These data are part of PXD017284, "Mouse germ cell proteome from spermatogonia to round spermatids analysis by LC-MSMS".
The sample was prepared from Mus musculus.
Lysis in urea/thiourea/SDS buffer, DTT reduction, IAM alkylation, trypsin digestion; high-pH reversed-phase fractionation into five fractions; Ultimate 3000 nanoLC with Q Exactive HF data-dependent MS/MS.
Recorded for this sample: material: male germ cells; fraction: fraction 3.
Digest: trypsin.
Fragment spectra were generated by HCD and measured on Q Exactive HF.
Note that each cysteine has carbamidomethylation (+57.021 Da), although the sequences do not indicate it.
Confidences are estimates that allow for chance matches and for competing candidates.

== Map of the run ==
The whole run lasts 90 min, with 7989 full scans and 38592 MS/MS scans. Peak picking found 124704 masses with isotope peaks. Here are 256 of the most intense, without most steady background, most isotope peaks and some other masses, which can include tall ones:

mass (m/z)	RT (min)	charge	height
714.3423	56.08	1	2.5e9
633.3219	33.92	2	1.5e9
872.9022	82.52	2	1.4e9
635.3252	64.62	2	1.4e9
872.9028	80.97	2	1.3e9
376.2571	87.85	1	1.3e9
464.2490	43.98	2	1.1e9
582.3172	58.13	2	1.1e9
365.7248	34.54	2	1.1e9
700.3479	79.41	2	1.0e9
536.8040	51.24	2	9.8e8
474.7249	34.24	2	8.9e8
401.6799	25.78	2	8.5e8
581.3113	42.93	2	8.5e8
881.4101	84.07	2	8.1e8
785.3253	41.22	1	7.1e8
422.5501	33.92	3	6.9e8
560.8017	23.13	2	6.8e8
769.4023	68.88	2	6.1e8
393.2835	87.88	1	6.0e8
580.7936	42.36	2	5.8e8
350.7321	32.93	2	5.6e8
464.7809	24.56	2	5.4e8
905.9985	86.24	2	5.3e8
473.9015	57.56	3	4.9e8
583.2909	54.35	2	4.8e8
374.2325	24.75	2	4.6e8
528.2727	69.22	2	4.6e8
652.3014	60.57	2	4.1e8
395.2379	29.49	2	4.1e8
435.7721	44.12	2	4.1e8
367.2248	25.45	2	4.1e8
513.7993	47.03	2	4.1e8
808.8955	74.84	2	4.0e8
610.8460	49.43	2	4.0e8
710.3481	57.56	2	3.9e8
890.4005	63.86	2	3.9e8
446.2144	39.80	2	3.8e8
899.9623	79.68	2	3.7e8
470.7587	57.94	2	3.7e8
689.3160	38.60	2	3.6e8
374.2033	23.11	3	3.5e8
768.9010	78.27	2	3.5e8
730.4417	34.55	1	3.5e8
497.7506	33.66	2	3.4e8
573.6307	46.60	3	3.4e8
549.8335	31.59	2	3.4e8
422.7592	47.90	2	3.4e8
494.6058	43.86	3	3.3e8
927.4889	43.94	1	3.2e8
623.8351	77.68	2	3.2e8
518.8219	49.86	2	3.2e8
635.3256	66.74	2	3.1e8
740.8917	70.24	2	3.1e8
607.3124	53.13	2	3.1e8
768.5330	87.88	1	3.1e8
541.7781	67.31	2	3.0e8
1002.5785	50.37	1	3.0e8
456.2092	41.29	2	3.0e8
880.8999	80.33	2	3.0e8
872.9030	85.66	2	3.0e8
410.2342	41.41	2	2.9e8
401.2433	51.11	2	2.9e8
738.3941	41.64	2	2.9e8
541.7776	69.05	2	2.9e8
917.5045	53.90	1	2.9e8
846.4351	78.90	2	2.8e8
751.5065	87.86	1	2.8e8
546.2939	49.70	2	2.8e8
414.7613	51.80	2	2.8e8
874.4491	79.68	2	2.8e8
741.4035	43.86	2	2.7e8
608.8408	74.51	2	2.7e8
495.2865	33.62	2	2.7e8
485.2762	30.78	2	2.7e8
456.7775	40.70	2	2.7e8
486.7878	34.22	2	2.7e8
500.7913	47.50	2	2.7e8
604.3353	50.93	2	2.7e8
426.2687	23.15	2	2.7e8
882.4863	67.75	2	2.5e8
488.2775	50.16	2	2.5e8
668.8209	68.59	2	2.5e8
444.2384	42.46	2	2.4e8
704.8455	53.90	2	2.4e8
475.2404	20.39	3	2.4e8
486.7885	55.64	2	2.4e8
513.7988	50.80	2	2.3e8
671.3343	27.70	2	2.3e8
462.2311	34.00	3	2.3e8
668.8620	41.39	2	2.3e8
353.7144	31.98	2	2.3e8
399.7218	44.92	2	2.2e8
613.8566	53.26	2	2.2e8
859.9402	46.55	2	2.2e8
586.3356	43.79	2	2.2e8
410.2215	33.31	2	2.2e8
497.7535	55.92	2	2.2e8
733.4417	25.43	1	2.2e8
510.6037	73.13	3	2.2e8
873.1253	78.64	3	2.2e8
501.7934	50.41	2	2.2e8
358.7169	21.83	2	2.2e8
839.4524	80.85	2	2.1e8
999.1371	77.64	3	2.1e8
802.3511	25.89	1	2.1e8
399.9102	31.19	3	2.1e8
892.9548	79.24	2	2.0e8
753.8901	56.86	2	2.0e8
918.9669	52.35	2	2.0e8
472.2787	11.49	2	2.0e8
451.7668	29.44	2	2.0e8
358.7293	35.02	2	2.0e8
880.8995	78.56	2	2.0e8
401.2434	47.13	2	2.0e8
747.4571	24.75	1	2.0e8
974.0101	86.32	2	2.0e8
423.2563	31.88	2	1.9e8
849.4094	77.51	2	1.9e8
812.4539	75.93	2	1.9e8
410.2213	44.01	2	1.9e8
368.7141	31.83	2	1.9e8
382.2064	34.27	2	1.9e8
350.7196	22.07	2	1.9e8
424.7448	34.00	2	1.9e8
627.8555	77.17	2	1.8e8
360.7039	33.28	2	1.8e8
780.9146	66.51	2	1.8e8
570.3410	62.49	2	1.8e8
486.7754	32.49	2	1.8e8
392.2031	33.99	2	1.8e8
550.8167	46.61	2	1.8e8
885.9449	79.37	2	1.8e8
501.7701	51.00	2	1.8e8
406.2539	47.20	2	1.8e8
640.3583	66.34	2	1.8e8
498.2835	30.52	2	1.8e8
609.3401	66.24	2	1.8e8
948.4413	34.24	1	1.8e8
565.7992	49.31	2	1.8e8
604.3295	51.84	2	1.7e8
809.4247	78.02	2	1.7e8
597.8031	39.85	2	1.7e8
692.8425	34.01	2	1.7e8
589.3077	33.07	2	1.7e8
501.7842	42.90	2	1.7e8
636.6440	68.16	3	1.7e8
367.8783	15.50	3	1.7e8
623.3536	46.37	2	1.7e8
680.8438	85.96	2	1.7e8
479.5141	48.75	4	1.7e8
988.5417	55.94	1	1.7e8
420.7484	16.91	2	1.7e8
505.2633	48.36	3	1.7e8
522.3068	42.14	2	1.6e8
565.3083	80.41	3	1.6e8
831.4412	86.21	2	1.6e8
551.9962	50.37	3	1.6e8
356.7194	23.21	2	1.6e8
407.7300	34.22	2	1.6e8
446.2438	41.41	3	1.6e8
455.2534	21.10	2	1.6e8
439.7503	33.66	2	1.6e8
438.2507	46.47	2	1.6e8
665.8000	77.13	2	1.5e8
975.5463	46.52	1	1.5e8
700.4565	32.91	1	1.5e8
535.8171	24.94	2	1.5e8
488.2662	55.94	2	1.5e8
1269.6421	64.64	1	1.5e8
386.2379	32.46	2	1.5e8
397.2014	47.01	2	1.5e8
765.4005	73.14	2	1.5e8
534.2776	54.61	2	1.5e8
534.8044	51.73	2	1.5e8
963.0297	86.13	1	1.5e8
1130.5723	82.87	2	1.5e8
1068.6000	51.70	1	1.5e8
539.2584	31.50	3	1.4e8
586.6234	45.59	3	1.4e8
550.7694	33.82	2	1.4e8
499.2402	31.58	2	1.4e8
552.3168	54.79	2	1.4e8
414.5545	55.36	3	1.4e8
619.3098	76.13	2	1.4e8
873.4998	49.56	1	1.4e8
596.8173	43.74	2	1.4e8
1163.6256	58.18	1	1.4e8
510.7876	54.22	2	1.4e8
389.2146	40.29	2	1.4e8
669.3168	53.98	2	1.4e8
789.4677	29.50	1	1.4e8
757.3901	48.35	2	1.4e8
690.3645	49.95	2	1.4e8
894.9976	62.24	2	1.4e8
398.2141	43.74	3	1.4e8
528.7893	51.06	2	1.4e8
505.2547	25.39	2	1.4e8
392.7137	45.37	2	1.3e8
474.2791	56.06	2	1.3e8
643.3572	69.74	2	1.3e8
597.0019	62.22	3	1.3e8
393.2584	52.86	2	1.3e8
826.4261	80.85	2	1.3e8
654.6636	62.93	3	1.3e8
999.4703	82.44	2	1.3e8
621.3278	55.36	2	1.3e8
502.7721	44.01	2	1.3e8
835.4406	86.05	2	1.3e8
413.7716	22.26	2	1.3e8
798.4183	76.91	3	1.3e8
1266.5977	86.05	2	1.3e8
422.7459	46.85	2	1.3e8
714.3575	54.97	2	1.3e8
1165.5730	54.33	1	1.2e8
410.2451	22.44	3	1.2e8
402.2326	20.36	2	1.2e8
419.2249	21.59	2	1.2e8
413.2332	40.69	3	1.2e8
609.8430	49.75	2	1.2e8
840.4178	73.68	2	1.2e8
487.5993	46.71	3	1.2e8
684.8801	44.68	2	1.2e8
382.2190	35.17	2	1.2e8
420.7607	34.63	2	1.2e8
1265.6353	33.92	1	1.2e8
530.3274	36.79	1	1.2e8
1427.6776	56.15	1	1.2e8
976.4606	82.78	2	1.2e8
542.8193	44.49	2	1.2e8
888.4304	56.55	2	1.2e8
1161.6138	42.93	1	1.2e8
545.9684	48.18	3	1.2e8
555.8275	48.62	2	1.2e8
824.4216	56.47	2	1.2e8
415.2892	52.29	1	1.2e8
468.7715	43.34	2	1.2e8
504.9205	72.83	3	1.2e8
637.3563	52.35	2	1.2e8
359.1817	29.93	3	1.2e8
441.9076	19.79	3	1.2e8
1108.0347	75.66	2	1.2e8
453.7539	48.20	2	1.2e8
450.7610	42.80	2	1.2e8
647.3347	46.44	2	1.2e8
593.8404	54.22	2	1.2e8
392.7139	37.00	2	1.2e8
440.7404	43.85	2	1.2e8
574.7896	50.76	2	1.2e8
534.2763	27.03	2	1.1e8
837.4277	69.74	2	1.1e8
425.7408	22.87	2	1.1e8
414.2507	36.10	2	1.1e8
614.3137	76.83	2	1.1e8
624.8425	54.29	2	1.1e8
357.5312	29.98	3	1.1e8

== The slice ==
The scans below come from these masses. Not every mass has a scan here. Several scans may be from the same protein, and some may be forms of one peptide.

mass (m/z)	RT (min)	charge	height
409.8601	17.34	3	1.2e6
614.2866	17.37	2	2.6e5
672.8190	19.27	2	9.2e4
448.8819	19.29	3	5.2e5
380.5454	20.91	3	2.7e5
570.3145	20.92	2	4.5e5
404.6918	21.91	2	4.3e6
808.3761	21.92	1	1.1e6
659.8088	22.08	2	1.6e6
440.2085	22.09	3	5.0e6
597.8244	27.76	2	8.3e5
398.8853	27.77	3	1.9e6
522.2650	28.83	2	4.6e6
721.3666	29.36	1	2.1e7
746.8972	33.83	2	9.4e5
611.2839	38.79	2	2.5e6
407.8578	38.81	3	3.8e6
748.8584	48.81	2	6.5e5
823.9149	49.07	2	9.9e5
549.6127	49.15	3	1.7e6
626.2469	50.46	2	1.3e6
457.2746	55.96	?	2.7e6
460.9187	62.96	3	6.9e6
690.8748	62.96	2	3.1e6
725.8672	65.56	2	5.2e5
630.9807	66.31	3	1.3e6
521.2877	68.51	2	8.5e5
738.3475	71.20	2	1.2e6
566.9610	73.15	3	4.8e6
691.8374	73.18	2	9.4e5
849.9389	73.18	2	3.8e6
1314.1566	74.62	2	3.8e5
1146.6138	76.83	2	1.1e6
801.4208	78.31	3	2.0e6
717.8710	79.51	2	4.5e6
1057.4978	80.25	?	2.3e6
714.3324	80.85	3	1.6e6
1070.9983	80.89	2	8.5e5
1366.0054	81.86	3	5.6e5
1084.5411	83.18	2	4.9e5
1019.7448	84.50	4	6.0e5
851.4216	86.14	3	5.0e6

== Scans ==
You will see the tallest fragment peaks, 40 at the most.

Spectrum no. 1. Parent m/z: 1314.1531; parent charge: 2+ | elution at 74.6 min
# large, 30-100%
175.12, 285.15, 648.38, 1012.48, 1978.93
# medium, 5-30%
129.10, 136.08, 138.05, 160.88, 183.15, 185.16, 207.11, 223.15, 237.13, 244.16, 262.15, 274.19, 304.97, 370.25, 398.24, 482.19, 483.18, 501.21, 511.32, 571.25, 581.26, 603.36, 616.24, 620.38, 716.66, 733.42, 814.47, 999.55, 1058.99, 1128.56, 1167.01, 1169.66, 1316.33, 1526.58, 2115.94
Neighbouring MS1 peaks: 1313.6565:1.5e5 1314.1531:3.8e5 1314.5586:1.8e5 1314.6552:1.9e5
Annotation: 175.12 y1 +R, 274.19 y2 +V, 814.47 y8, 999.55 y10 +GQ, 1169.66 y12 +AV, 1978.93 y18, 285.15 b3 +VGQ, 398.24 b4 +I, 511.32 b5 +L, 648.38 b6 +H, 129.10 a2, 370.25 a4, 620.38 a6, 136.08 immonium Y
Proposed peptide: VGQILHPEECMYAVGQGALAVEVR with an M+1 precursor (0.90)
From: Porphobilinogen deaminase (Hmbs, P22907)

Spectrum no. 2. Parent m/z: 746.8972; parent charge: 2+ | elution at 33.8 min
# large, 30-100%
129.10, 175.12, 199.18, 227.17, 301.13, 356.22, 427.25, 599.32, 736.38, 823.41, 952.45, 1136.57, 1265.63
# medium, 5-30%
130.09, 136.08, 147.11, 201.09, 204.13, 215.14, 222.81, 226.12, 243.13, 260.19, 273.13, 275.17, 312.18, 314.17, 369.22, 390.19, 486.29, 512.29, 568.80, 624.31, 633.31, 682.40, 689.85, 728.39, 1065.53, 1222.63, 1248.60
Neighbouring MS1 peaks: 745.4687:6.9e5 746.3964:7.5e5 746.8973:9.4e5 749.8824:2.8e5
Annotation: 175.12 y1 +R, 312.18 y2 +H, 512.29 y4 +SL, 599.32 y5 +S, 736.38 y6 +H, 823.41 y7 +S, 952.45 y8 +E, 1065.53 y9 +L, 1136.57 y10 +A, 568.80 y10++, 1265.63 y11 +E, 633.31 y11++, 689.85 y12++ +I, 227.17 b2 +II, 356.22 b3 +E, 427.25 b4 +A, 1248.60 y11-NH3, 624.31 y11-H2O++, 199.18 a2, 201.09 internal EA, 215.14 internal IE-CO, 243.13 internal IE, 314.17 internal IEA
Proposed peptide: IIEALESHSSLHR with an M+1 precursor (0.99)
From: Neurobeachin like 1 (Nbeal1, E9PYP2)

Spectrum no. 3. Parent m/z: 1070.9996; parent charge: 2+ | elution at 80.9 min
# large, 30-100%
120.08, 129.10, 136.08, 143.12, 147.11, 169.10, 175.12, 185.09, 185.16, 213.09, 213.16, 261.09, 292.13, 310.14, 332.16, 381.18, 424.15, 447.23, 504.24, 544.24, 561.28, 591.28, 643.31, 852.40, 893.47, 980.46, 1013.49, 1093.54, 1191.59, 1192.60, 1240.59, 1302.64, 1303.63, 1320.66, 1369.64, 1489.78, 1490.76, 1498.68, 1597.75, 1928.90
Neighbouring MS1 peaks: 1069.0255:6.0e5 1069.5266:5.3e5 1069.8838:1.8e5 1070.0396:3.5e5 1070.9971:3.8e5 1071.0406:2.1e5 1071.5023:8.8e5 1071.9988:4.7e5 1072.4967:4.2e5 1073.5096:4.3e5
Annotation: 147.11 y1 +K, 447.23 y3 +HY, 561.28 y4 +N, 852.40 y6 +QY, 980.46 y7 +Q, 1093.54 y8 +L, 1240.59 y9 +F, 1369.64 y10 +E, 1498.68 y11 +E, 1597.75 y12 +V, 1928.90 y15 +PAY, 1013.49 y16++ +P, 213.09 b2 +DP, 310.14 b3 +P, 381.18 b4 +A, 544.24 b5 +Y, 643.31 b6 +V, 129.10 y1-H2O, 292.13 b3-H2O, 185.09 a2, 169.10 internal PA, 332.16 internal PAY, 120.08 immonium F, 136.08 immonium Y
Proposed peptide: DPPAYVEEFLQQYNHYK (0.99)
From: Protein SDA1 homolog (Sdad1, Q80UZ2)

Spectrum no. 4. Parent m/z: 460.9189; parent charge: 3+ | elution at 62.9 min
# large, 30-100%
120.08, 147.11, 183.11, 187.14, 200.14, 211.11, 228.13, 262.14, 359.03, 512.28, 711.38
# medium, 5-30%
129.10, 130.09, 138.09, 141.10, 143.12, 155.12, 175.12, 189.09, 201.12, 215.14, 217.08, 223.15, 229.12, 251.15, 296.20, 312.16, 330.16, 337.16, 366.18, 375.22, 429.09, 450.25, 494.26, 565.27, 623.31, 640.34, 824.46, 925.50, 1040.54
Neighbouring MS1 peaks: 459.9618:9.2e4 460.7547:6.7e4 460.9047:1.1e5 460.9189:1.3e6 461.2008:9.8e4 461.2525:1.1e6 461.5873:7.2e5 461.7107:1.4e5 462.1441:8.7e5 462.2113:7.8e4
Annotation: 147.11 y1 +K, 262.14 y2 +D, 375.22 y3 +L, 512.28 y4 +H, 640.34 y5 +Q, 711.38 y6 +A, 824.46 y7 +L, 925.50 y8 +T, 1040.54 y9 +D, 228.13 b2 +LN, 129.10 y1-H2O, 130.09 y1-NH3, 623.31 y5-NH3, 211.11 b2-NH3, 200.14 a2, 187.14 internal TL-CO, 189.09 internal DT-CO, 201.12 internal LD-CO, 215.14 internal TL, 217.08 internal DT, 223.15 internal HL-CO, 229.12 internal LD, 251.15 internal HL, 312.16 internal LDT-H2O, 330.16 internal LDT, 337.16 internal AQH, 366.18 internal HLD, 450.25 internal LAQH
Proposed peptide: LNLDTLAQHLDK (0.99)
From: sn-1-specific diacylglycerol lipase ABHD11 (Abhd11, Q8K4F5)

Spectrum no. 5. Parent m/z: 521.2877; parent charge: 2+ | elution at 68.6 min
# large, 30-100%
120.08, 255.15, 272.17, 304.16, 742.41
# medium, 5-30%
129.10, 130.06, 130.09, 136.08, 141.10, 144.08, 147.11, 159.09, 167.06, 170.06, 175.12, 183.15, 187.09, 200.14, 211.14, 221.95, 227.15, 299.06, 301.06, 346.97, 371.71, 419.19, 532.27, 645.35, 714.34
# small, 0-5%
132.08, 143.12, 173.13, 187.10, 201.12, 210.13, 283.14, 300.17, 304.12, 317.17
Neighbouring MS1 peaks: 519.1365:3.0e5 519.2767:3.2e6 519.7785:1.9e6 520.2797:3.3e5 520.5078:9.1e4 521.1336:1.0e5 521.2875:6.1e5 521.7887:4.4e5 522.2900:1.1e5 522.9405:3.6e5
Annotation: 175.12 y1 +R, 304.16 y2 +E, 419.19 y3 +N[+0.9840], 532.27 y4 +I, 645.35 y5 +L, 742.41 y6 +P, 371.71 y6++, 300.17 b2 +WI, 272.17 a2, 183.15 internal IP-CO, 211.14 internal IP, 159.09 immonium W
Proposed peptide: WIPLIN[+0.9840]ER (0.99)
From: Mitochondrial Rho GTPase 1 (Rhot1, Q8BG51)

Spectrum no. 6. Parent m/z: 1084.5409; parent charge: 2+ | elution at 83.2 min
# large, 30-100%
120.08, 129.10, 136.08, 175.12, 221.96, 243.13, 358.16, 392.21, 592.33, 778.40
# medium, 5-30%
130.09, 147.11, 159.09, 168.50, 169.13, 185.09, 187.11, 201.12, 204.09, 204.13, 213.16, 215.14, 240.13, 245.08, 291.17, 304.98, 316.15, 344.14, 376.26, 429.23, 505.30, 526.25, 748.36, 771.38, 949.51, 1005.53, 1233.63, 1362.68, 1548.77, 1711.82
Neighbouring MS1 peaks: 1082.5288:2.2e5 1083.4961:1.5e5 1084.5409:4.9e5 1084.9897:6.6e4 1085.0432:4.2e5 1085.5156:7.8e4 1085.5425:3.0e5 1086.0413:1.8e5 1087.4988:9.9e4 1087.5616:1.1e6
Annotation: 147.11 y1 +K, 204.13 y2 +G, 291.17 y3 +S, 392.21 y4 +T, 505.30 y5 +L, 592.33 y6 +S, 778.40 y7 +W, 1005.53 y9 +NI, 1233.63 y11 +DL, 1362.68 y12 +E, 1548.77 y14 +SV, 243.13 b2 +IE, 358.16 b3 +D, 129.10 y1-H2O, 130.09 y1-NH3, 187.11 y2-NH3, 215.14 a2, 201.12 internal SL, 245.08 internal ED, 344.14 internal EDV, 136.08 immonium Y, 159.09 immonium W
Proposed peptide: IEDVYSVEDLNIWSLTSGK (0.99)
From: Probable proton-coupled zinc antiporter SLC30A4 (Slc30a4, O35149)

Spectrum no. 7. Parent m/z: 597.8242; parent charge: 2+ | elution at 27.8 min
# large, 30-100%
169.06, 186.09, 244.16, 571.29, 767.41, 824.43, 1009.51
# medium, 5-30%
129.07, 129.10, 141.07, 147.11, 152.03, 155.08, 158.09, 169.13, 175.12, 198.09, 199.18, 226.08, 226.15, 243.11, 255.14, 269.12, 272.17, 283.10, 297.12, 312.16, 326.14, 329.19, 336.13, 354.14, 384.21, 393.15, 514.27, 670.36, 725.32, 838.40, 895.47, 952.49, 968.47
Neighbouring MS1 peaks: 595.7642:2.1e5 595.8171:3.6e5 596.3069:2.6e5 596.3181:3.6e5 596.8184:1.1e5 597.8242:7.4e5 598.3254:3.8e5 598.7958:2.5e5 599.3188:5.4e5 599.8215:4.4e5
Annotation: 147.11 y1 +K, 244.16 y2 +P, 767.41 y7, 384.21 y7++, 968.47 y9 +NS, 838.40 b8, 129.10 y1-H2O, 226.15 y2-H2O, 199.18 a2
Proposed peptide: LLNSDHSALPK (0.99)
From: Neurobeachin like 1 (Nbeal1, E9PYP2)

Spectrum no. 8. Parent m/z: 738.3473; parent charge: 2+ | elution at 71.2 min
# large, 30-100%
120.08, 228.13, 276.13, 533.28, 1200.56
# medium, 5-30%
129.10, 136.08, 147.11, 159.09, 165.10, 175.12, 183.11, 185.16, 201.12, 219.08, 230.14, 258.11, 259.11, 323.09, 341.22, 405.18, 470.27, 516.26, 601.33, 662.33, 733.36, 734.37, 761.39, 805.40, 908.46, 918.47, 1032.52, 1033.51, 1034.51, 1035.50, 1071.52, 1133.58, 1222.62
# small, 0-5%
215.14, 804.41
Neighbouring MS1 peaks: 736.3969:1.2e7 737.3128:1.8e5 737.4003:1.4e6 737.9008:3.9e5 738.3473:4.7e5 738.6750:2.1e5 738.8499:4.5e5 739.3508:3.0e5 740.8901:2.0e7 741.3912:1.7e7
Annotation: 175.12 y1 +R, 533.28 y4 +PFN, 662.33 y5 +E, 761.39 y6 +V, 908.46 y7 +F, 1071.52 y8 +Y, 1200.56 y9 +E, 276.13 b2 +FQ, 405.18 b3 +E, 516.26 y4-NH3, 259.11 b2-NH3, 258.11 internal QE, 120.08 immonium F, 136.08 immonium Y
Proposed peptide: FQEYFVEPFNR (0.99)
From: Neurobeachin like 1 (Nbeal1, E9PYP2)

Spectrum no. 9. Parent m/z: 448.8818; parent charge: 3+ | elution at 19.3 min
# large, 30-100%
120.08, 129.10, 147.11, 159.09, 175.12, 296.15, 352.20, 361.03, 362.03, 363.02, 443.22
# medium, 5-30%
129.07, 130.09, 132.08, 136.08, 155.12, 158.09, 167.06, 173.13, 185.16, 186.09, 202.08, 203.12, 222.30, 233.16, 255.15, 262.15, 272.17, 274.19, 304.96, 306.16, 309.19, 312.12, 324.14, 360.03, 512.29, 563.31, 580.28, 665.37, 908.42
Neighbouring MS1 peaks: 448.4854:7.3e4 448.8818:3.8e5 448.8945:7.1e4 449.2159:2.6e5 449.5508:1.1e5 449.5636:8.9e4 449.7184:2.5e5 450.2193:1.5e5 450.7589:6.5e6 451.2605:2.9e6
Annotation: 175.12 y1 +R, 306.16 y2 +M, 443.22 y3 +H, 580.28 y4 +H, 908.42 y7 +AEQ, 324.14 b2 +HW, 158.09 y1-NH3, 296.15 a2, 159.09 immonium W
Proposed peptide: HWLAEQHHMR (0.99)
From: Deoxynucleotidyltransferase terminal-interacting protein 1 (Dnttip1, Q99LB0)

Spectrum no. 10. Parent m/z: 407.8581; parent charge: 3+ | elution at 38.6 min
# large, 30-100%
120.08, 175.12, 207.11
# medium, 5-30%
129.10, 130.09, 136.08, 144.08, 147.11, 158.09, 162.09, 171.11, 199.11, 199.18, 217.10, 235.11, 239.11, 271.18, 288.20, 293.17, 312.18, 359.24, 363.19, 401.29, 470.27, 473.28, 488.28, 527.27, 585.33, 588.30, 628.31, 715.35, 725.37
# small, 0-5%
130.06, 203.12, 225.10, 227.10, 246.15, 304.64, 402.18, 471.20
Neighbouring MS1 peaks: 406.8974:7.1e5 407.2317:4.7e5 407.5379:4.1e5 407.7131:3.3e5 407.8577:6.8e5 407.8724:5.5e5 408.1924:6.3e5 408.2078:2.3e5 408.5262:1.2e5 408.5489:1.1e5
Annotation: 175.12 y1 +R, 312.18 y2 +H, 527.27 y4 +SQ, 628.31 y5 +T, 725.37 y6 +P, 363.19 y6++, 235.11 b2 +SF, 158.09 y1-NH3, 217.10 b2-H2O, 207.11 a2, 171.11 internal PT-CO, 199.11 internal PT, 120.08 immonium F
Proposed peptide: SFFDPTSQHR (0.99)
From: Zinc finger C3HC-type protein 1 (Zc3hc1, Q80YV2)
Likely co-fragmented peptide: YTHSFPEALR (3+, m/z 407.54): 288.20 y2, 359.24 y3, 402.18 b3, 488.28 y4, 585.33 y5

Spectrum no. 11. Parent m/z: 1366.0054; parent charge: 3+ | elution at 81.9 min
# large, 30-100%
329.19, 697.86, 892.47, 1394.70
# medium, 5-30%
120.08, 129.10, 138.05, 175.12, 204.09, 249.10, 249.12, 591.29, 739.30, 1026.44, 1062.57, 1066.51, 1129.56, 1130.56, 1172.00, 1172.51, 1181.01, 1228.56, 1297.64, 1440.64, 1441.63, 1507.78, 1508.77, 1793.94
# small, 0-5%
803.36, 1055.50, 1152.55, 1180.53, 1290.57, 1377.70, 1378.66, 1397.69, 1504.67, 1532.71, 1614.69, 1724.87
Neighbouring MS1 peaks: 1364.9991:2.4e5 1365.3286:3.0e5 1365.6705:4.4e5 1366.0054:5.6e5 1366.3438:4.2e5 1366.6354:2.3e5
Annotation: 175.12 y1 +R, 329.19 y3 +GP, 591.29 y5 +FD, 803.36 y7 +PD, 1129.56 y10 +PTK, 1297.64 y12 +PA, 1394.70 y13 +P, 697.86 y13++, 1507.78 y14 +I, 1055.50 b8, 1180.53 b20++, 1377.70 y13-NH3, 249.10 b2-NH3, 739.30 b6-NH3, 1290.57 b10-NH3, 1504.67 b12-NH3, 1026.44 b17-NH3++, 1172.00 b20-NH3++, 1228.56 b21-NH3++, 120.08 immonium F, 1130.56 y10 13C, 1172.51 b20-NH3++ 13C
Proposed peptide: QHEDFVWLHDTLTETTDYAGLIIPPAPTKPDFDGPR with an M+3 precursor (0.90)
From: Sorting nexin-5 (Snx5, Q9D8U8)

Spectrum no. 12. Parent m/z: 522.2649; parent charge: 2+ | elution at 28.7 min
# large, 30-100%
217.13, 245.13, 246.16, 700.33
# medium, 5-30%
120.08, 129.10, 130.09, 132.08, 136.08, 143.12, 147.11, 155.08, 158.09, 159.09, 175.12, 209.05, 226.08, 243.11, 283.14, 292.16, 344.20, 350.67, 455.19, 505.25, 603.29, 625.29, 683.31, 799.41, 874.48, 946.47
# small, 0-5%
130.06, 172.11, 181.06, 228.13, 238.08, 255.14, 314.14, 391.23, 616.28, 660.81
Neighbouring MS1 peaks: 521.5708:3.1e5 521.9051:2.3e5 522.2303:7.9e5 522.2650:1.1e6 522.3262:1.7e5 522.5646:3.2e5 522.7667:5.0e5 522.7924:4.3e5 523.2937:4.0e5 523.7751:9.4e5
Annotation: 175.12 y1 +R, 246.16 y2 +A, 603.29 y6, 700.33 y7 +P, 350.67 y7++, 799.41 y8 +V, 946.47 y9 +F, 245.13 b2 +PF, 344.20 b3 +V, 158.09 y1-NH3, 683.31 y7-NH3, 217.13 a2, 155.08 internal PG, 243.11 internal GQG, 283.14 internal PGQ, 455.19 internal PGQGD, 120.08 immonium F
Proposed peptide: PFVPGQGDAR (0.99)
From: R3H domain containing 1 (R3hdm1, E9Q9Q2)

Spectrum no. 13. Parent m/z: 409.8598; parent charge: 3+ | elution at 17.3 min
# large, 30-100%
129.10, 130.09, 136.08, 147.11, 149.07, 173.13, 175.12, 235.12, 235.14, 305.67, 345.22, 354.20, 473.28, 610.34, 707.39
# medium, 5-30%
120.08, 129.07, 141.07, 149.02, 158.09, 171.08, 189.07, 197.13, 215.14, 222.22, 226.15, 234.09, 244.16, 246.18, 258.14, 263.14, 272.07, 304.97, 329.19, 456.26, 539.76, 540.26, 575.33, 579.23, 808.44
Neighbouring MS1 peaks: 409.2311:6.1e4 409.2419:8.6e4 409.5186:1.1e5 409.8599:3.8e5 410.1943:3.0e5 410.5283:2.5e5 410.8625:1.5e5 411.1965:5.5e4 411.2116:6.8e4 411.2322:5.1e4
Annotation: 175.12 y1 +R, 345.22 y3 +GL, 473.28 y4 +Q, 610.34 y5 +H, 305.67 y5++, 707.39 y6 +P, 354.20 y6++, 808.44 y7 +T, 158.09 y1-NH3, 456.26 y4-NH3, 539.76 y9-H2O++, 540.26 y9-NH3++
Proposed peptide: MQCTPHQGLR (0.99)
From: RNA-binding protein 33 (Rbm33, Q9CXK9)

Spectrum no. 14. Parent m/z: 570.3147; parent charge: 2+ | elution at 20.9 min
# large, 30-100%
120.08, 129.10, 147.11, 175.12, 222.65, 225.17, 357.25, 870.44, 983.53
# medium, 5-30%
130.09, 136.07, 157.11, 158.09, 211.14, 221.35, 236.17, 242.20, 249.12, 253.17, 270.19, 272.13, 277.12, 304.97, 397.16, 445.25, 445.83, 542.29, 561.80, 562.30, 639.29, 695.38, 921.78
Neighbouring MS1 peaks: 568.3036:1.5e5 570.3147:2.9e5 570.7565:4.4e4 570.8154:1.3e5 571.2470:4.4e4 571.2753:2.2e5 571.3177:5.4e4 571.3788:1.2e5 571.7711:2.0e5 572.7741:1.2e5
Annotation: 175.12 y1 +R, 445.25 y5, 870.44 y9, 983.53 y10 +L, 270.19 b2 +RL, 695.38 b6, 157.11 y1-H2O, 158.09 y1-NH3, 272.13 y3-NH3, 253.17 b2-NH3, 242.20 a2, 561.80 parent-NH3++, 562.30 parent-NH3++ 13C
Proposed peptide: RLPQAEVGGGR (0.90)
From: EP300-interacting inhibitor of differentiation 2 (Eid2, Q6X7S9)

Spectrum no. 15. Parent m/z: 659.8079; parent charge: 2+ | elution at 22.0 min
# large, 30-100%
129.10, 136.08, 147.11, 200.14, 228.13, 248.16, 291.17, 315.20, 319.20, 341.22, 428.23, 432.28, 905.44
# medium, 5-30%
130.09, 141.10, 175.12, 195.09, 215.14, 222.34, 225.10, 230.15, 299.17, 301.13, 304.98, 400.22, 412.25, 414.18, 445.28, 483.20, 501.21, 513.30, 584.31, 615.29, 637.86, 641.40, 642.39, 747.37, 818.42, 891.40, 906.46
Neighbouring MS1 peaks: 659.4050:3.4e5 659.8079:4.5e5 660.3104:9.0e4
Annotation: 147.11 y1 +K, 291.17 y3 +GS, 428.23 y4 +H, 584.31 y6 +GV, 747.37 y7 +Y, 818.42 y8 +A, 905.44 y9 +S, 414.18 b3 +[+42.0106]-AYH, 501.21 b4 +S, 891.40 b8, 129.10 y1-H2O, 130.09 y1-NH3, 483.20 b4-H2O, 136.08 immonium Y
Proposed peptide: [+42.0106]-AYHSAYGVHGSK (0.99)
From: Protein YIF1A (Yif1a, Q91XB7)

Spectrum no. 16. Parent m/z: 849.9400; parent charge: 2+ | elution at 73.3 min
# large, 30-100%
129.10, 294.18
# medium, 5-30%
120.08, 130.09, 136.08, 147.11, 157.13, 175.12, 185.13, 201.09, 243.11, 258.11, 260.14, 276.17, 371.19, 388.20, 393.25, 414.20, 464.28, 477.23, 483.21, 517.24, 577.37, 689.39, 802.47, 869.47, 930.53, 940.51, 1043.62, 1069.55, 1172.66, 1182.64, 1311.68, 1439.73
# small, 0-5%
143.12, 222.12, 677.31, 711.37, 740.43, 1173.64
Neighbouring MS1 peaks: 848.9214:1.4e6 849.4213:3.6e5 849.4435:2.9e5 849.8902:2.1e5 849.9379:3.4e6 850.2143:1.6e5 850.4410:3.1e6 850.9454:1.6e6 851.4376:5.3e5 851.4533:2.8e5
Annotation: 147.11 y1 +K, 294.18 y2 +F, 393.25 y3 +V, 464.28 y4 +A, 577.37 y5 +L, 740.43 y6 +Y, 869.47 y7 +E, 940.51 y8 +A, 1069.55 y9 +E, 1182.64 y10 +L, 1311.68 y11 +E, 1439.73 y12 +Q, 260.14 b2 +MK, 388.20 b3 +Q, 517.24 b4 +E, 129.10 y1-H2O, 130.09 y1-NH3, 276.17 y2-H2O, 711.37 y12-H2O++, 157.13 internal LA-CO, 185.13 internal LA, 201.09 internal EA, 258.11 internal QE, 371.19 internal QEL, 477.23 internal AEYL, 120.08 immonium F, 136.08 immonium Y
Proposed peptide: MKQELEAEYLAVFK (0.99)
From: Sorting nexin-5 (Snx5, Q9D8U8)

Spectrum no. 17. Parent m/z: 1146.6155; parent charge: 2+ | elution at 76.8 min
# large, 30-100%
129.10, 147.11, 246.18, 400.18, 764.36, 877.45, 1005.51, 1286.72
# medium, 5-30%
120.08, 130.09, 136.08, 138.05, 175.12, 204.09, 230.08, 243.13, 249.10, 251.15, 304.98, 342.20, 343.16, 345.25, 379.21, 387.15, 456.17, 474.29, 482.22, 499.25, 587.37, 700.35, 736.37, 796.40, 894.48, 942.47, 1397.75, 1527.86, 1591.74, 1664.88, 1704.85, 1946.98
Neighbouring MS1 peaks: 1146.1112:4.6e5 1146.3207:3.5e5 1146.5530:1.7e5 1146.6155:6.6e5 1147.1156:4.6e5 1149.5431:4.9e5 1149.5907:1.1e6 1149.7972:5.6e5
Annotation: 147.11 y1 +K, 246.18 y2 +V, 345.25 y3 +V, 474.29 y4 +E, 587.37 y5 +L, 1286.72 y12, 1527.86 y14 +LQ, 230.08 b2 +DN, 343.16 b3 +L, 400.18 b4 +G, 499.25 b5 +V, 764.36 b7 +QH, 877.45 b8 +L, 1005.51 b9 +Q, 1704.85 b16, 1946.98 b18 +LE, 129.10 y1-H2O, 130.09 y1-NH3, 1397.75 y13-NH3, 482.22 b5-NH3, 736.37 a7, 243.13 internal LE, 251.15 internal HL, 342.20 internal LEV, 379.21 internal QHL, 387.15 internal PSSD
Proposed peptide: DNLGVQHLQPSSDSLLLEVVK with an M+1 precursor (0.99)
From: Neurobeachin like 1 (Nbeal1, E9PYP2)

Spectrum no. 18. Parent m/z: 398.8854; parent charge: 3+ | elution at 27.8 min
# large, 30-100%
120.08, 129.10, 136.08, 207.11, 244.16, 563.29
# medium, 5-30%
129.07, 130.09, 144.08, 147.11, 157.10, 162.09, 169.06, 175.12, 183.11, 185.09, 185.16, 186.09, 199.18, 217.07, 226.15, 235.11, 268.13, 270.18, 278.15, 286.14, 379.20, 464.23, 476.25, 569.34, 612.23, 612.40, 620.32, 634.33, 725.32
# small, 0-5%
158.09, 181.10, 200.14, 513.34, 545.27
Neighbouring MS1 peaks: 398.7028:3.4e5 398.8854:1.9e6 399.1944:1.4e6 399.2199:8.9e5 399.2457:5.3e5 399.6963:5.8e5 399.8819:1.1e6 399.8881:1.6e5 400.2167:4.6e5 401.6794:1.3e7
Annotation: 147.11 y1 +K, 244.16 y2 +P, 476.25 b9++, 129.10 y1-H2O, 130.09 y1-NH3, 226.15 y2-H2O, 199.18 a2
Proposed peptide: LLNSDHSALPK (0.60)
From: Neurobeachin like 1 (Nbeal1, E9PYP2), if the peptide is right

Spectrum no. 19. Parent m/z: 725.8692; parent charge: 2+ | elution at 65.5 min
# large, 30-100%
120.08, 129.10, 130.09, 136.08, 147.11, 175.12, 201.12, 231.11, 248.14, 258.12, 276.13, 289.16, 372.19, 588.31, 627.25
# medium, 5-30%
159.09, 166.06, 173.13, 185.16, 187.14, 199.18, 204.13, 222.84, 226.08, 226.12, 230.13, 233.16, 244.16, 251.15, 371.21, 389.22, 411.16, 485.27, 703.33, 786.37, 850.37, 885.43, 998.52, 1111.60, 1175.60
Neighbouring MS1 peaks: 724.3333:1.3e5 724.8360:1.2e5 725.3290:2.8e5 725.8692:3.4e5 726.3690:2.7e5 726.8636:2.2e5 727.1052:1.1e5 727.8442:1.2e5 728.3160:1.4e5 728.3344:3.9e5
Annotation: 175.12 y1 +R, 289.16 y2 +N, 588.31 y5 +ALD, 703.33 y6 +N[+0.9840], 850.37 y7 +M[+15.9949], 1175.60 y10 +ILV, 276.13 b2 +QF, 389.22 b3 +I, 786.37 y7-CH4SO, 998.52 y9-CH4SO, 258.12 b2-H2O, 371.21 b3-H2O, 372.19 b3-NH3, 485.27 b4-NH3, 248.14 a2, 120.08 immonium F
Proposed peptide: QFILVM[+15.9949]N[+0.9840]ALDNR (0.99)
From: SUMO-activating enzyme subunit 2 (Uba2, Q9Z1F9)

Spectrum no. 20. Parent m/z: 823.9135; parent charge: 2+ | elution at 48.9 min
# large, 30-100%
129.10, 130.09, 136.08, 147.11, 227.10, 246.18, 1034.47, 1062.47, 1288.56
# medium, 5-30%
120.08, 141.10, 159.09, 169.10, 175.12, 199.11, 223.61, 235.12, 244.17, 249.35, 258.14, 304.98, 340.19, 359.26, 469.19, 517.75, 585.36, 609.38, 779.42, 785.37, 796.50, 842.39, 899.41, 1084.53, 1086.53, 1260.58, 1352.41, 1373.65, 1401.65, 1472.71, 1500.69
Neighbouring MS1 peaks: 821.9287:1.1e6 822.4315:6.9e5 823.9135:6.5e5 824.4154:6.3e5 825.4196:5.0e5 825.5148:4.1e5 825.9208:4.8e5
Annotation: 147.11 y1 +K, 246.18 y2 +V, 359.26 y3 +I, 585.36 y5 +PE, 785.37 b7, 842.39 b8 +G, 899.41 b9 +G, 1062.47 b10 +Y, 1288.56 b12 +PE, 1401.65 b13 +I, 129.10 y1-H2O, 130.09 y1-NH3, 1472.71 y14-H2O, 1034.47 a10, 1373.65 a13, 199.11 internal PE-CO, 227.10 internal PE, 340.19 internal PEI, 136.08 immonium Y, 159.09 immonium W
Proposed peptide: RGQAGWEGGYPEIVK (0.99)
From: RNA cytosine C(5)-methyltransferase NSUN2 (Nsun2, Q1HFZ0)

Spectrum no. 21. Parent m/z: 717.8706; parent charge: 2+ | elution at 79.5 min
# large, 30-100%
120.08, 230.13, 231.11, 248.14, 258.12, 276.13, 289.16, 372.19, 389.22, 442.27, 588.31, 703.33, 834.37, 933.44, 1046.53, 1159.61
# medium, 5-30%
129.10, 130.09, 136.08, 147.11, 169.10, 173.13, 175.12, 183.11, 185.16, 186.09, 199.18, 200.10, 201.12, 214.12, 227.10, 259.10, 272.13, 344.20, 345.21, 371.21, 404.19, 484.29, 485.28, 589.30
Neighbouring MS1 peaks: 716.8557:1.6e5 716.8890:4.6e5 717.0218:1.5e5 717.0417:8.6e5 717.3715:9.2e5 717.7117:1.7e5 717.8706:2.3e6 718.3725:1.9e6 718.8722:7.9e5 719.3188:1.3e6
Relative to scan 19, this peptide measures about 16.00 Da lighter. The peaks in common include scan 19's b2, b3, y1, y2, y5 and y6. Shifted by that mass: scan 19's y7 to 834.37, y10 to 1159.61.
Annotation: 175.12 y1 +R, 289.16 y2 +N, 404.19 y3 +D, 588.31 y5 +AL, 703.33 y6 +N[+0.9840], 834.37 y7 +M, 933.44 y8 +V, 1046.53 y9 +L, 1159.61 y10 +I, 276.13 b2 +QF, 389.22 b3 +I, 272.13 y2-NH3, 258.12 b2-H2O, 371.21 b3-H2O, 372.19 b3-NH3, 484.29 b4-H2O, 485.28 b4-NH3, 248.14 a2, 120.08 immonium F
Proposed peptide: QFILVMN[+0.9840]ALDNR (0.99)
From: SUMO-activating enzyme subunit 2 (Uba2, Q9Z1F9)

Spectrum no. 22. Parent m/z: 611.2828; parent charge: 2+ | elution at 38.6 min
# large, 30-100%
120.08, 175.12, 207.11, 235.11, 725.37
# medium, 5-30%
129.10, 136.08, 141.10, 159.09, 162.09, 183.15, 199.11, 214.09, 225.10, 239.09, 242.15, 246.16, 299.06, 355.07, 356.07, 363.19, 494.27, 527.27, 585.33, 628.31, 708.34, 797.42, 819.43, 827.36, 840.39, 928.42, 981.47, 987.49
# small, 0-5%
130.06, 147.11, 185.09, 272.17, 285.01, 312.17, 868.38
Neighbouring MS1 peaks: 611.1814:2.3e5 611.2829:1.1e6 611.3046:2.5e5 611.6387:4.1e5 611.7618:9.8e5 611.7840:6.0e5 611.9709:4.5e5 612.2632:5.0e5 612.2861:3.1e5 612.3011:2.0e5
The same neutral mass as scan 10, in a different charge state and at about the same time. Shared peaks include scan 10's b2, y1, y2, y4, y5, y6 and y6++.
Annotation: 175.12 y1 +R, 312.17 y2 +H, 527.27 y4 +SQ, 628.31 y5 +T, 725.37 y6 +P, 363.19 y6++, 840.39 y7 +D, 235.11 b2 +SF, 708.34 y6-NH3, 207.11 a2, 199.11 internal PT, 120.08 immonium F
Proposed peptide: SFFDPTSQHR (0.99)
From: Zinc finger C3HC-type protein 1 (Zc3hc1, Q80YV2)

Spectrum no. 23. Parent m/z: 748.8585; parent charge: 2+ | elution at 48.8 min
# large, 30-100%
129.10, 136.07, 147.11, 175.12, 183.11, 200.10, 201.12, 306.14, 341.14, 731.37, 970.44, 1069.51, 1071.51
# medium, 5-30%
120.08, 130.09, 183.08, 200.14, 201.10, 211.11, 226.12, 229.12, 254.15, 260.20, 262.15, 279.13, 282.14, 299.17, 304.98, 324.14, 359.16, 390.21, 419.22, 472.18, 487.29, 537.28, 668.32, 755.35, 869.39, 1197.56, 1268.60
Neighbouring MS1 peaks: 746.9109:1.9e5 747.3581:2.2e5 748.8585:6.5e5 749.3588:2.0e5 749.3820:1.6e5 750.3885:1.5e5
Annotation: 175.12 y1 +R, 262.15 y2 +S, 390.21 y4 +GA, 537.28 y5 +F, 668.32 y6 +M, 755.35 y7 +S, 869.39 y8 +N, 970.44 y9 +T, 1069.51 y10 +V, 1197.56 y11 +Q, 1268.60 y12 +A, 229.12 b2 +EV, 211.11 b2-H2O, 282.14 b3-H2O, 201.12 a2, 299.17 internal VAQ, 120.08 immonium F
Proposed peptide: EVAQVTNSMFGASR (0.99)
From: a variant or close relative of CCR4-NOT transcription complex subunit 2 (Cnot2, Q8C5L3)

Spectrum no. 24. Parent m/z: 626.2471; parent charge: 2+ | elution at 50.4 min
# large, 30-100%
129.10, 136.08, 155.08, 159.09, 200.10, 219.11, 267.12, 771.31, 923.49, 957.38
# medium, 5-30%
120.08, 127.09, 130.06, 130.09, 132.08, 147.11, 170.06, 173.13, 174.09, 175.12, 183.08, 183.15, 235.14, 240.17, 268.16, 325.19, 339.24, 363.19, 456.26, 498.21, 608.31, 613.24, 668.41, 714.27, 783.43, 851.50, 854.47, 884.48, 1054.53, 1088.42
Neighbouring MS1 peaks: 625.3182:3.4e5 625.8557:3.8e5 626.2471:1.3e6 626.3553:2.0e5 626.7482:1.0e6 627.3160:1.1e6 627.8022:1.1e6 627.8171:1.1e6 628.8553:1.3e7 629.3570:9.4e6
Annotation: 175.12 y1 +R, 498.21 y3 +CY, 613.24 y4 +D, 714.27 y5 +T, 771.31 y6 +G, 957.38 y7 +W, 1088.42 y8 +M, 267.12 a2, 136.08 immonium Y, 159.09 immonium W
Proposed peptide: YMWGTDCYR (0.99)
From: Ubiquitin conjugation factor E4 A (Ube4a, E9Q735)

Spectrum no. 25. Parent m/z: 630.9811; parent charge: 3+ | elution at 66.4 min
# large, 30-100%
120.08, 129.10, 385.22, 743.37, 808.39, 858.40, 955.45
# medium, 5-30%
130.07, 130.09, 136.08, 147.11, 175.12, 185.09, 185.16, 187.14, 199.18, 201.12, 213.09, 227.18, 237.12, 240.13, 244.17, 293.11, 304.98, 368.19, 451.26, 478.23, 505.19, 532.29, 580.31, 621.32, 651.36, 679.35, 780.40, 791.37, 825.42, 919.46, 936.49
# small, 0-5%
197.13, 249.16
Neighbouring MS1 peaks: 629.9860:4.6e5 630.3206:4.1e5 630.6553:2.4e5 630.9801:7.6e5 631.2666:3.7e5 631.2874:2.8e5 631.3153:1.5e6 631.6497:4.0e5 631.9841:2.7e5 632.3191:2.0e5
Annotation: 175.12 y1 +R, 451.26 y3 +YL, 580.31 y4 +E, 743.37 y5 +Y, 858.40 y6 +D, 955.45 y7 +P, 478.23 y7++, 385.22 b3 +RLD, 532.29 b4 +F, 679.35 b5 +F, 808.39 b6 +E, 936.49 b7 +K, 368.19 b3-NH3, 791.37 b6-NH3, 919.46 b7-NH3, 651.36 a5, 780.40 a6, 185.09 internal PD-CO, 213.09 internal PD, 293.11 internal YE, 505.19 internal PDYE, 120.08 immonium F, 136.08 immonium Y
Proposed peptide: RLDFFEKPDYEYLR (0.99)
From: Casein kinase I isoform gamma-1 (Csnk1g1, Q8BTH8)

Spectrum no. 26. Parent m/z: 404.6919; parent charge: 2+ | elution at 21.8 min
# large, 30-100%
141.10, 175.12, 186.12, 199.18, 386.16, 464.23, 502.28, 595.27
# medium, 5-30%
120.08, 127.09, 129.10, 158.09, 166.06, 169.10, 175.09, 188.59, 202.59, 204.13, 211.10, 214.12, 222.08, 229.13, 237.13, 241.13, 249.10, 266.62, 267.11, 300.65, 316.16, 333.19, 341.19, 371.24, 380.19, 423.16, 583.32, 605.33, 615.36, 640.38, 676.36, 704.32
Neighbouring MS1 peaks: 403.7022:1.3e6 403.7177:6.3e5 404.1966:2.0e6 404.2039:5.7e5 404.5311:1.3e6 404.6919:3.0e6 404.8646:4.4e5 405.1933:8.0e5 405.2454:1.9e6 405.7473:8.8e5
Annotation: 175.12 y1 +R, 333.19 y3 +SA, 464.23 y4 +M, 595.27 y5 +M, 214.12 b2 +NV, 158.09 y1-NH3, 229.13 y2-NH3, 316.16 y3-NH3, 186.12 a2
Proposed peptide: NVMMSAR (0.99)
From: Protein SDA1 homolog (Sdad1, Q80UZ2)

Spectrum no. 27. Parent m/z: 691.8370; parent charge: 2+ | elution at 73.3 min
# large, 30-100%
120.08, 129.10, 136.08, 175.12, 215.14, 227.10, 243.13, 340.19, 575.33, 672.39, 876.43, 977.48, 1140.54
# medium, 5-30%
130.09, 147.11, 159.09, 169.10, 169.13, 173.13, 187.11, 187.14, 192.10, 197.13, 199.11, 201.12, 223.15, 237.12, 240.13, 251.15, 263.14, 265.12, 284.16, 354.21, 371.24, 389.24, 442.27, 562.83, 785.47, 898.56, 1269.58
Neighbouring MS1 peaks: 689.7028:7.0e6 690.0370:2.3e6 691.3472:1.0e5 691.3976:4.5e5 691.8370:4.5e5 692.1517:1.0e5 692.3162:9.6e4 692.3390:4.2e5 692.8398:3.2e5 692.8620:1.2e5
Annotation: 175.12 y1 +R, 371.24 y3 +PV, 575.33 y5 +GF, 876.43 y7 +WD, 977.48 y8 +T, 1140.54 y9 +Y, 1269.58 y10 +E, 243.13 b2 +IE, 354.21 y3-NH3, 215.14 a2, 169.13 internal PV-CO, 197.13 internal PV, 237.12 internal YT-CO, 265.12 internal YT, 120.08 immonium F, 136.08 immonium Y, 159.09 immonium W
Proposed peptide: IEYTWDGFPVR (0.99)
From: UPF0462 protein C4orf33 homolog (D3Ertd751e, Q8BGN2)

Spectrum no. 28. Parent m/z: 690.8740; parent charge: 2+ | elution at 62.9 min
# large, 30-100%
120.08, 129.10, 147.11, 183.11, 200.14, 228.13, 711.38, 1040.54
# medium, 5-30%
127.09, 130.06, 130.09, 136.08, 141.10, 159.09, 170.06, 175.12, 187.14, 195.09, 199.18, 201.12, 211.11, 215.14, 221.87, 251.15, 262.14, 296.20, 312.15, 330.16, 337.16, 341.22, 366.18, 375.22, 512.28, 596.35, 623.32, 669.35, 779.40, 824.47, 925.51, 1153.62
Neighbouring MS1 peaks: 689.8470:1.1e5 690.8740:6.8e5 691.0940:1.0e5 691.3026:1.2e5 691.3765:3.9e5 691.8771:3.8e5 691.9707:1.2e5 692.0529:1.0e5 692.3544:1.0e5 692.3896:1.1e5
The same neutral mass as scan 4, in a different charge state and at about the same time. Shared peaks include scan 4's y1, y2, y3, y4, y6, y7, y8 and y9.
Annotation: 147.11 y1 +K, 262.14 y2 +D, 375.22 y3 +L, 512.28 y4 +H, 711.38 y6 +AQ, 824.47 y7 +L, 925.51 y8 +T, 1040.54 y9 +D, 1153.62 y10 +L, 228.13 b2 +LN, 341.22 b3 +L, 129.10 y1-H2O, 130.09 y1-NH3, 623.32 y5-NH3, 211.11 b2-NH3, 200.14 a2, 187.14 internal TL-CO, 215.14 internal TL, 251.15 internal HL, 312.15 internal LDT-H2O, 330.16 internal LDT, 337.16 internal AQH, 366.18 internal HLD
Proposed peptide: LNLDTLAQHLDK (0.99)
From: sn-1-specific diacylglycerol lipase ABHD11 (Abhd11, Q8K4F5)

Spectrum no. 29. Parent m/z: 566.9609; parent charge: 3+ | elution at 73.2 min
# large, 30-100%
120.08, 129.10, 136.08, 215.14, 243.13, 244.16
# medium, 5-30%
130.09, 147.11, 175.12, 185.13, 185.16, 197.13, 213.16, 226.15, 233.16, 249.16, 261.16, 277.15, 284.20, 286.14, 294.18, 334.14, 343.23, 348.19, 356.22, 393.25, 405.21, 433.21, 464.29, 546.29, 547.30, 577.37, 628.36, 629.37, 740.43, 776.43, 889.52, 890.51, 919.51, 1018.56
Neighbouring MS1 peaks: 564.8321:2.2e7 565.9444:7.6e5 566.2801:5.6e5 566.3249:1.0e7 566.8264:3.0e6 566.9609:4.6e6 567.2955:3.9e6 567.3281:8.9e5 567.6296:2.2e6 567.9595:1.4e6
Same neutral mass as scan 16, in a different charge state and at about the same time. Shared peaks include scan 16's y1, y2, y3, y4, y5 and y6.
Annotation: 147.11 y1 +K, 294.18 y2 +F, 393.25 y3 +V, 197.13 y3++, 464.29 y4 +A, 577.37 y5 +L, 740.43 y6 +Y, 129.10 y1-H2O, 130.09 y1-NH3, 277.15 y2-NH3, 284.20 internal LAV, 348.19 internal YLA, 120.08 immonium F, 136.08 immonium Y
Proposed peptide: MKQELEAEYLAVFK (0.90)
From: Sorting nexin-5 (Snx5, Q9D8U8)

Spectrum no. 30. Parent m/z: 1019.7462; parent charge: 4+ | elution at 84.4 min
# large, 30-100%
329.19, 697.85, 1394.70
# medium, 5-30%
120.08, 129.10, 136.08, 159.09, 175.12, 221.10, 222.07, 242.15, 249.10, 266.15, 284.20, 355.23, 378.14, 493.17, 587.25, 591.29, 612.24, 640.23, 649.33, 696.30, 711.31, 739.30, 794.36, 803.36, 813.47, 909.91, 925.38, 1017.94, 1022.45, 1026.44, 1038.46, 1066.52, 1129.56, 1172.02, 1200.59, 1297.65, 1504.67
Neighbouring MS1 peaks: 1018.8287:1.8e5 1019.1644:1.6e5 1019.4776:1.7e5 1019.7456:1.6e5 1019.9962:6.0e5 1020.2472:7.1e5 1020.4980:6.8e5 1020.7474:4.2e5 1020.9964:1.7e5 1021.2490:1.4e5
Annotation: 175.12 y1 +R, 329.19 y3 +GP, 591.29 y5 +FD, 803.36 y7 +PD, 1129.56 y10 +PTK, 1200.59 y11 +A, 1297.65 y12 +P, 649.33 y12++, 1394.70 y13 +P, 697.85 y13++, 249.10 b2 +[-17.0265]-QH, 378.14 b3 +E, 493.17 b4 +D, 640.23 b5 +F, 739.30 b6 +V, 925.38 b7 +W, 1038.46 b8 +L, 696.30 b11++ +HDT, 1504.67 b12 +L, 1026.44 b17++, 1172.02 b20++ +YAG, 794.36 b13-H2O++, 909.91 b15-NH3++, 1017.94 b17-NH3++, 221.10 a2, 612.24 a5, 711.31 a6, 242.15 internal AGL, 266.15 internal PPA, 284.20 internal GLI, 355.23 internal AGLI, 120.08 immonium F, 136.08 immonium Y, 159.09 immonium W
Proposed peptide: [-17.0265]-QHEDFVWLHDTLTETTDYAGLIIPPAPTKPDFDGPR (0.99)
From: Sorting nexin-5 (Snx5, Q9D8U8)

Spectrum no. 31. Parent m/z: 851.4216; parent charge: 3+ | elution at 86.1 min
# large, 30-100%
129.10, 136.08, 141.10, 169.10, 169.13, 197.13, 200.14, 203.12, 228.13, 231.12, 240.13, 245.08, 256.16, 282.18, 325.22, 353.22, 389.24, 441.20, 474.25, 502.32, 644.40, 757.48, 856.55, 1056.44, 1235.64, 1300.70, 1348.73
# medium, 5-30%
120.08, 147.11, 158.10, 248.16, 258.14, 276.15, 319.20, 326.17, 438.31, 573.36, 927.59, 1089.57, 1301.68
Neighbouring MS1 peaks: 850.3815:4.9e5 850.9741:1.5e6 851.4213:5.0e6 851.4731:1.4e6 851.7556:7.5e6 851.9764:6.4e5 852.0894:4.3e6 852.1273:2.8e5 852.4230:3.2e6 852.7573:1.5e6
Annotation: 147.11 y1 +K, 276.15 y2 +E, 389.24 y3 +L, 502.32 y4 +L, 573.36 y5 +A, 644.40 y6 +A, 757.48 y7 +I, 856.55 y8 +V, 927.59 y9 +A, 1300.70 y12 +EDE, 231.12 b2 +MV, 1056.44 b9, 129.10 y1-H2O, 258.14 y2-H2O, 203.12 a2, 256.16 internal IAA, 326.17 internal PVE, 441.20 internal PVED, 136.08 immonium Y
Proposed peptide: MVYSTCSLNPVEDEAVIAALLEK (0.99)
From: RNA cytosine C(5)-methyltransferase NSUN2 (Nsun2, Q1HFZ0)

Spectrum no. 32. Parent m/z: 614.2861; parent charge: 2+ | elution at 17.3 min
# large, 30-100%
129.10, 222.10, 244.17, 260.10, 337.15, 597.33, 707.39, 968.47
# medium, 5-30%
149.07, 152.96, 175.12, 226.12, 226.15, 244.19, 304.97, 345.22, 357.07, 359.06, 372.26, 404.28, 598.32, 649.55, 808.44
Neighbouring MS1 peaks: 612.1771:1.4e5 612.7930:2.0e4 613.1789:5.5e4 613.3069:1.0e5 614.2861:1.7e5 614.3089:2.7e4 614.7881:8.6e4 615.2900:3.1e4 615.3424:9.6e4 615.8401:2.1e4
Same neutral mass as scan 13, at another charge and at about the same time. Shared peaks include scan 13's y1, y3, y6 and y7.
Annotation: 175.12 y1 +R, 345.22 y3 +GL, 707.39 y6 +PHQ, 808.44 y7 +T, 968.47 y8 +C, 260.10 b2 +MQ
Proposed peptide: MQCTPHQGLR (0.99)
From: RNA-binding protein 33 (Rbm33, Q9CXK9)

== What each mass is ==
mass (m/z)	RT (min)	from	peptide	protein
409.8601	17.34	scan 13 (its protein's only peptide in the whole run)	MQCTPHQGLR	Rbm33 (rests on one peptide)
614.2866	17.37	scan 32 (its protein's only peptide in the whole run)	MQCTPHQGLR	Rbm33 (rests on one peptide)
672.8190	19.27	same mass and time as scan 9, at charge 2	HWLAEQHHMR	Dnttip1
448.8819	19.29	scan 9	HWLAEQHHMR	Dnttip1
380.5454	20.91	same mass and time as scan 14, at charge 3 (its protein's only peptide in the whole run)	RLPQAEVGGGR	Eid2 (rests on one peptide)
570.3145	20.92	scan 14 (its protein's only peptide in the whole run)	RLPQAEVGGGR	Eid2 (rests on one peptide)
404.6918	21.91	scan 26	NVMMSAR	Sdad1
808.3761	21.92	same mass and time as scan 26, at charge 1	NVMMSAR	Sdad1
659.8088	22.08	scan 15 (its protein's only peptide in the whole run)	[+42.0106]-AYHSAYGVHGSK	Yif1a (rests on one peptide)
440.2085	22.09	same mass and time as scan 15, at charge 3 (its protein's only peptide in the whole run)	[+42.0106]-AYHSAYGVHGSK	Yif1a (rests on one peptide)
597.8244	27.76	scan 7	LLNSDHSALPK	Nbeal1
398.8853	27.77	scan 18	LLNSDHSALPK (uncertain)	Nbeal1, if the peptide is right
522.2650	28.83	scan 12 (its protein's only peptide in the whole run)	PFVPGQGDAR	R3hdm1 (rests on one peptide)
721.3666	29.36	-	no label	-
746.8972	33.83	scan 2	IIEALESHSSLHR with an M+1 precursor	Nbeal1
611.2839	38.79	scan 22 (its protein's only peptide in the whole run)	SFFDPTSQHR	Zc3hc1 (rests on one peptide)
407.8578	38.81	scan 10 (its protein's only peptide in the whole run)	SFFDPTSQHR	Zc3hc1 (rests on one peptide)
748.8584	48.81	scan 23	EVAQVTNSMFGASR	a variant or close relative of Cnot2
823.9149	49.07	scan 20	RGQAGWEGGYPEIVK	Nsun2
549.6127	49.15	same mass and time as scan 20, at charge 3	RGQAGWEGGYPEIVK	Nsun2
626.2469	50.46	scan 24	YMWGTDCYR	Ube4a
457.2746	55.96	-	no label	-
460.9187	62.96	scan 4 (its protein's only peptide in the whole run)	LNLDTLAQHLDK	Abhd11 (rests on one peptide)
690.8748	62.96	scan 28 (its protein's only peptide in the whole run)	LNLDTLAQHLDK	Abhd11 (rests on one peptide)
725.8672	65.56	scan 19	QFILVM[+15.9949]N[+0.9840]ALDNR	Uba2
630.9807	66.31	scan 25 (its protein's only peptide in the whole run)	RLDFFEKPDYEYLR	Csnk1g1 (rests on one peptide)
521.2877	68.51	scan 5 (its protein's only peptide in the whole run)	WIPLIN[+0.9840]ER	Rhot1 (rests on one peptide)
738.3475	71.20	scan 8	FQEYFVEPFNR	Nbeal1
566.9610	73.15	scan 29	MKQELEAEYLAVFK	Snx5
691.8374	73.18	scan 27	IEYTWDGFPVR	D3Ertd751e
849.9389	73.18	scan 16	MKQELEAEYLAVFK	Snx5
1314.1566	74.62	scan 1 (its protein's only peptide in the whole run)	VGQILHPEECMYAVGQGALAVEVR with an M+1 precursor	Hmbs (rests on one peptide)
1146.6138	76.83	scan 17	DNLGVQHLQPSSDSLLLEVVK with an M+1 precursor	Nbeal1
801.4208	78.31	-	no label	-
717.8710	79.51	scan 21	QFILVMN[+0.9840]ALDNR	Uba2
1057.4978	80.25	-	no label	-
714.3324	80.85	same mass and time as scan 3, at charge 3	DPPAYVEEFLQQYNHYK	Sdad1
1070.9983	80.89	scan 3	DPPAYVEEFLQQYNHYK	Sdad1
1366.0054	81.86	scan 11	QHEDFVWLHDTLTETTDYAGLIIPPAPTKPDFDGPR with an M+3 precursor	Snx5
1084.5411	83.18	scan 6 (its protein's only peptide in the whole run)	IEDVYSVEDLNIWSLTSGK	Slc30a4 (rests on one peptide)
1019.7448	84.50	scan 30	[-17.0265]-QHEDFVWLHDTLTETTDYAGLIIPPAPTKPDFDGPR	Snx5
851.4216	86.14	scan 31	MVYSTCSLNPVEDEAVIAALLEK	Nsun2

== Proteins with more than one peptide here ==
- Scans 2, 7, 8 and 17: 4 peptides of Neurobeachin like 1 (Nbeal1, E9PYP2). These scans cover residues 301-311, 493-505, 1733-1743 and 1826-1846 of its 2688 residues. Scan 18 may belong here too.
- Scans 3 and 26: 2 peptides of Protein SDA1 homolog (Sdad1, Q80UZ2). These scans cover residues 23-39 and 427-433 of its 687 residues.
- Scans 11, 16, 29 and 30: 2 peptides of Sorting nexin-5 (Snx5, Q9D8U8). These scans cover residues 68-103 and 124-137 of its 404 residues.
- Scans 20 and 31: 2 peptides of RNA cytosine C(5)-methyltransferase NSUN2 (Nsun2, Q1HFZ0). These scans cover residues 29-43 and 316-338 of its 757 residues.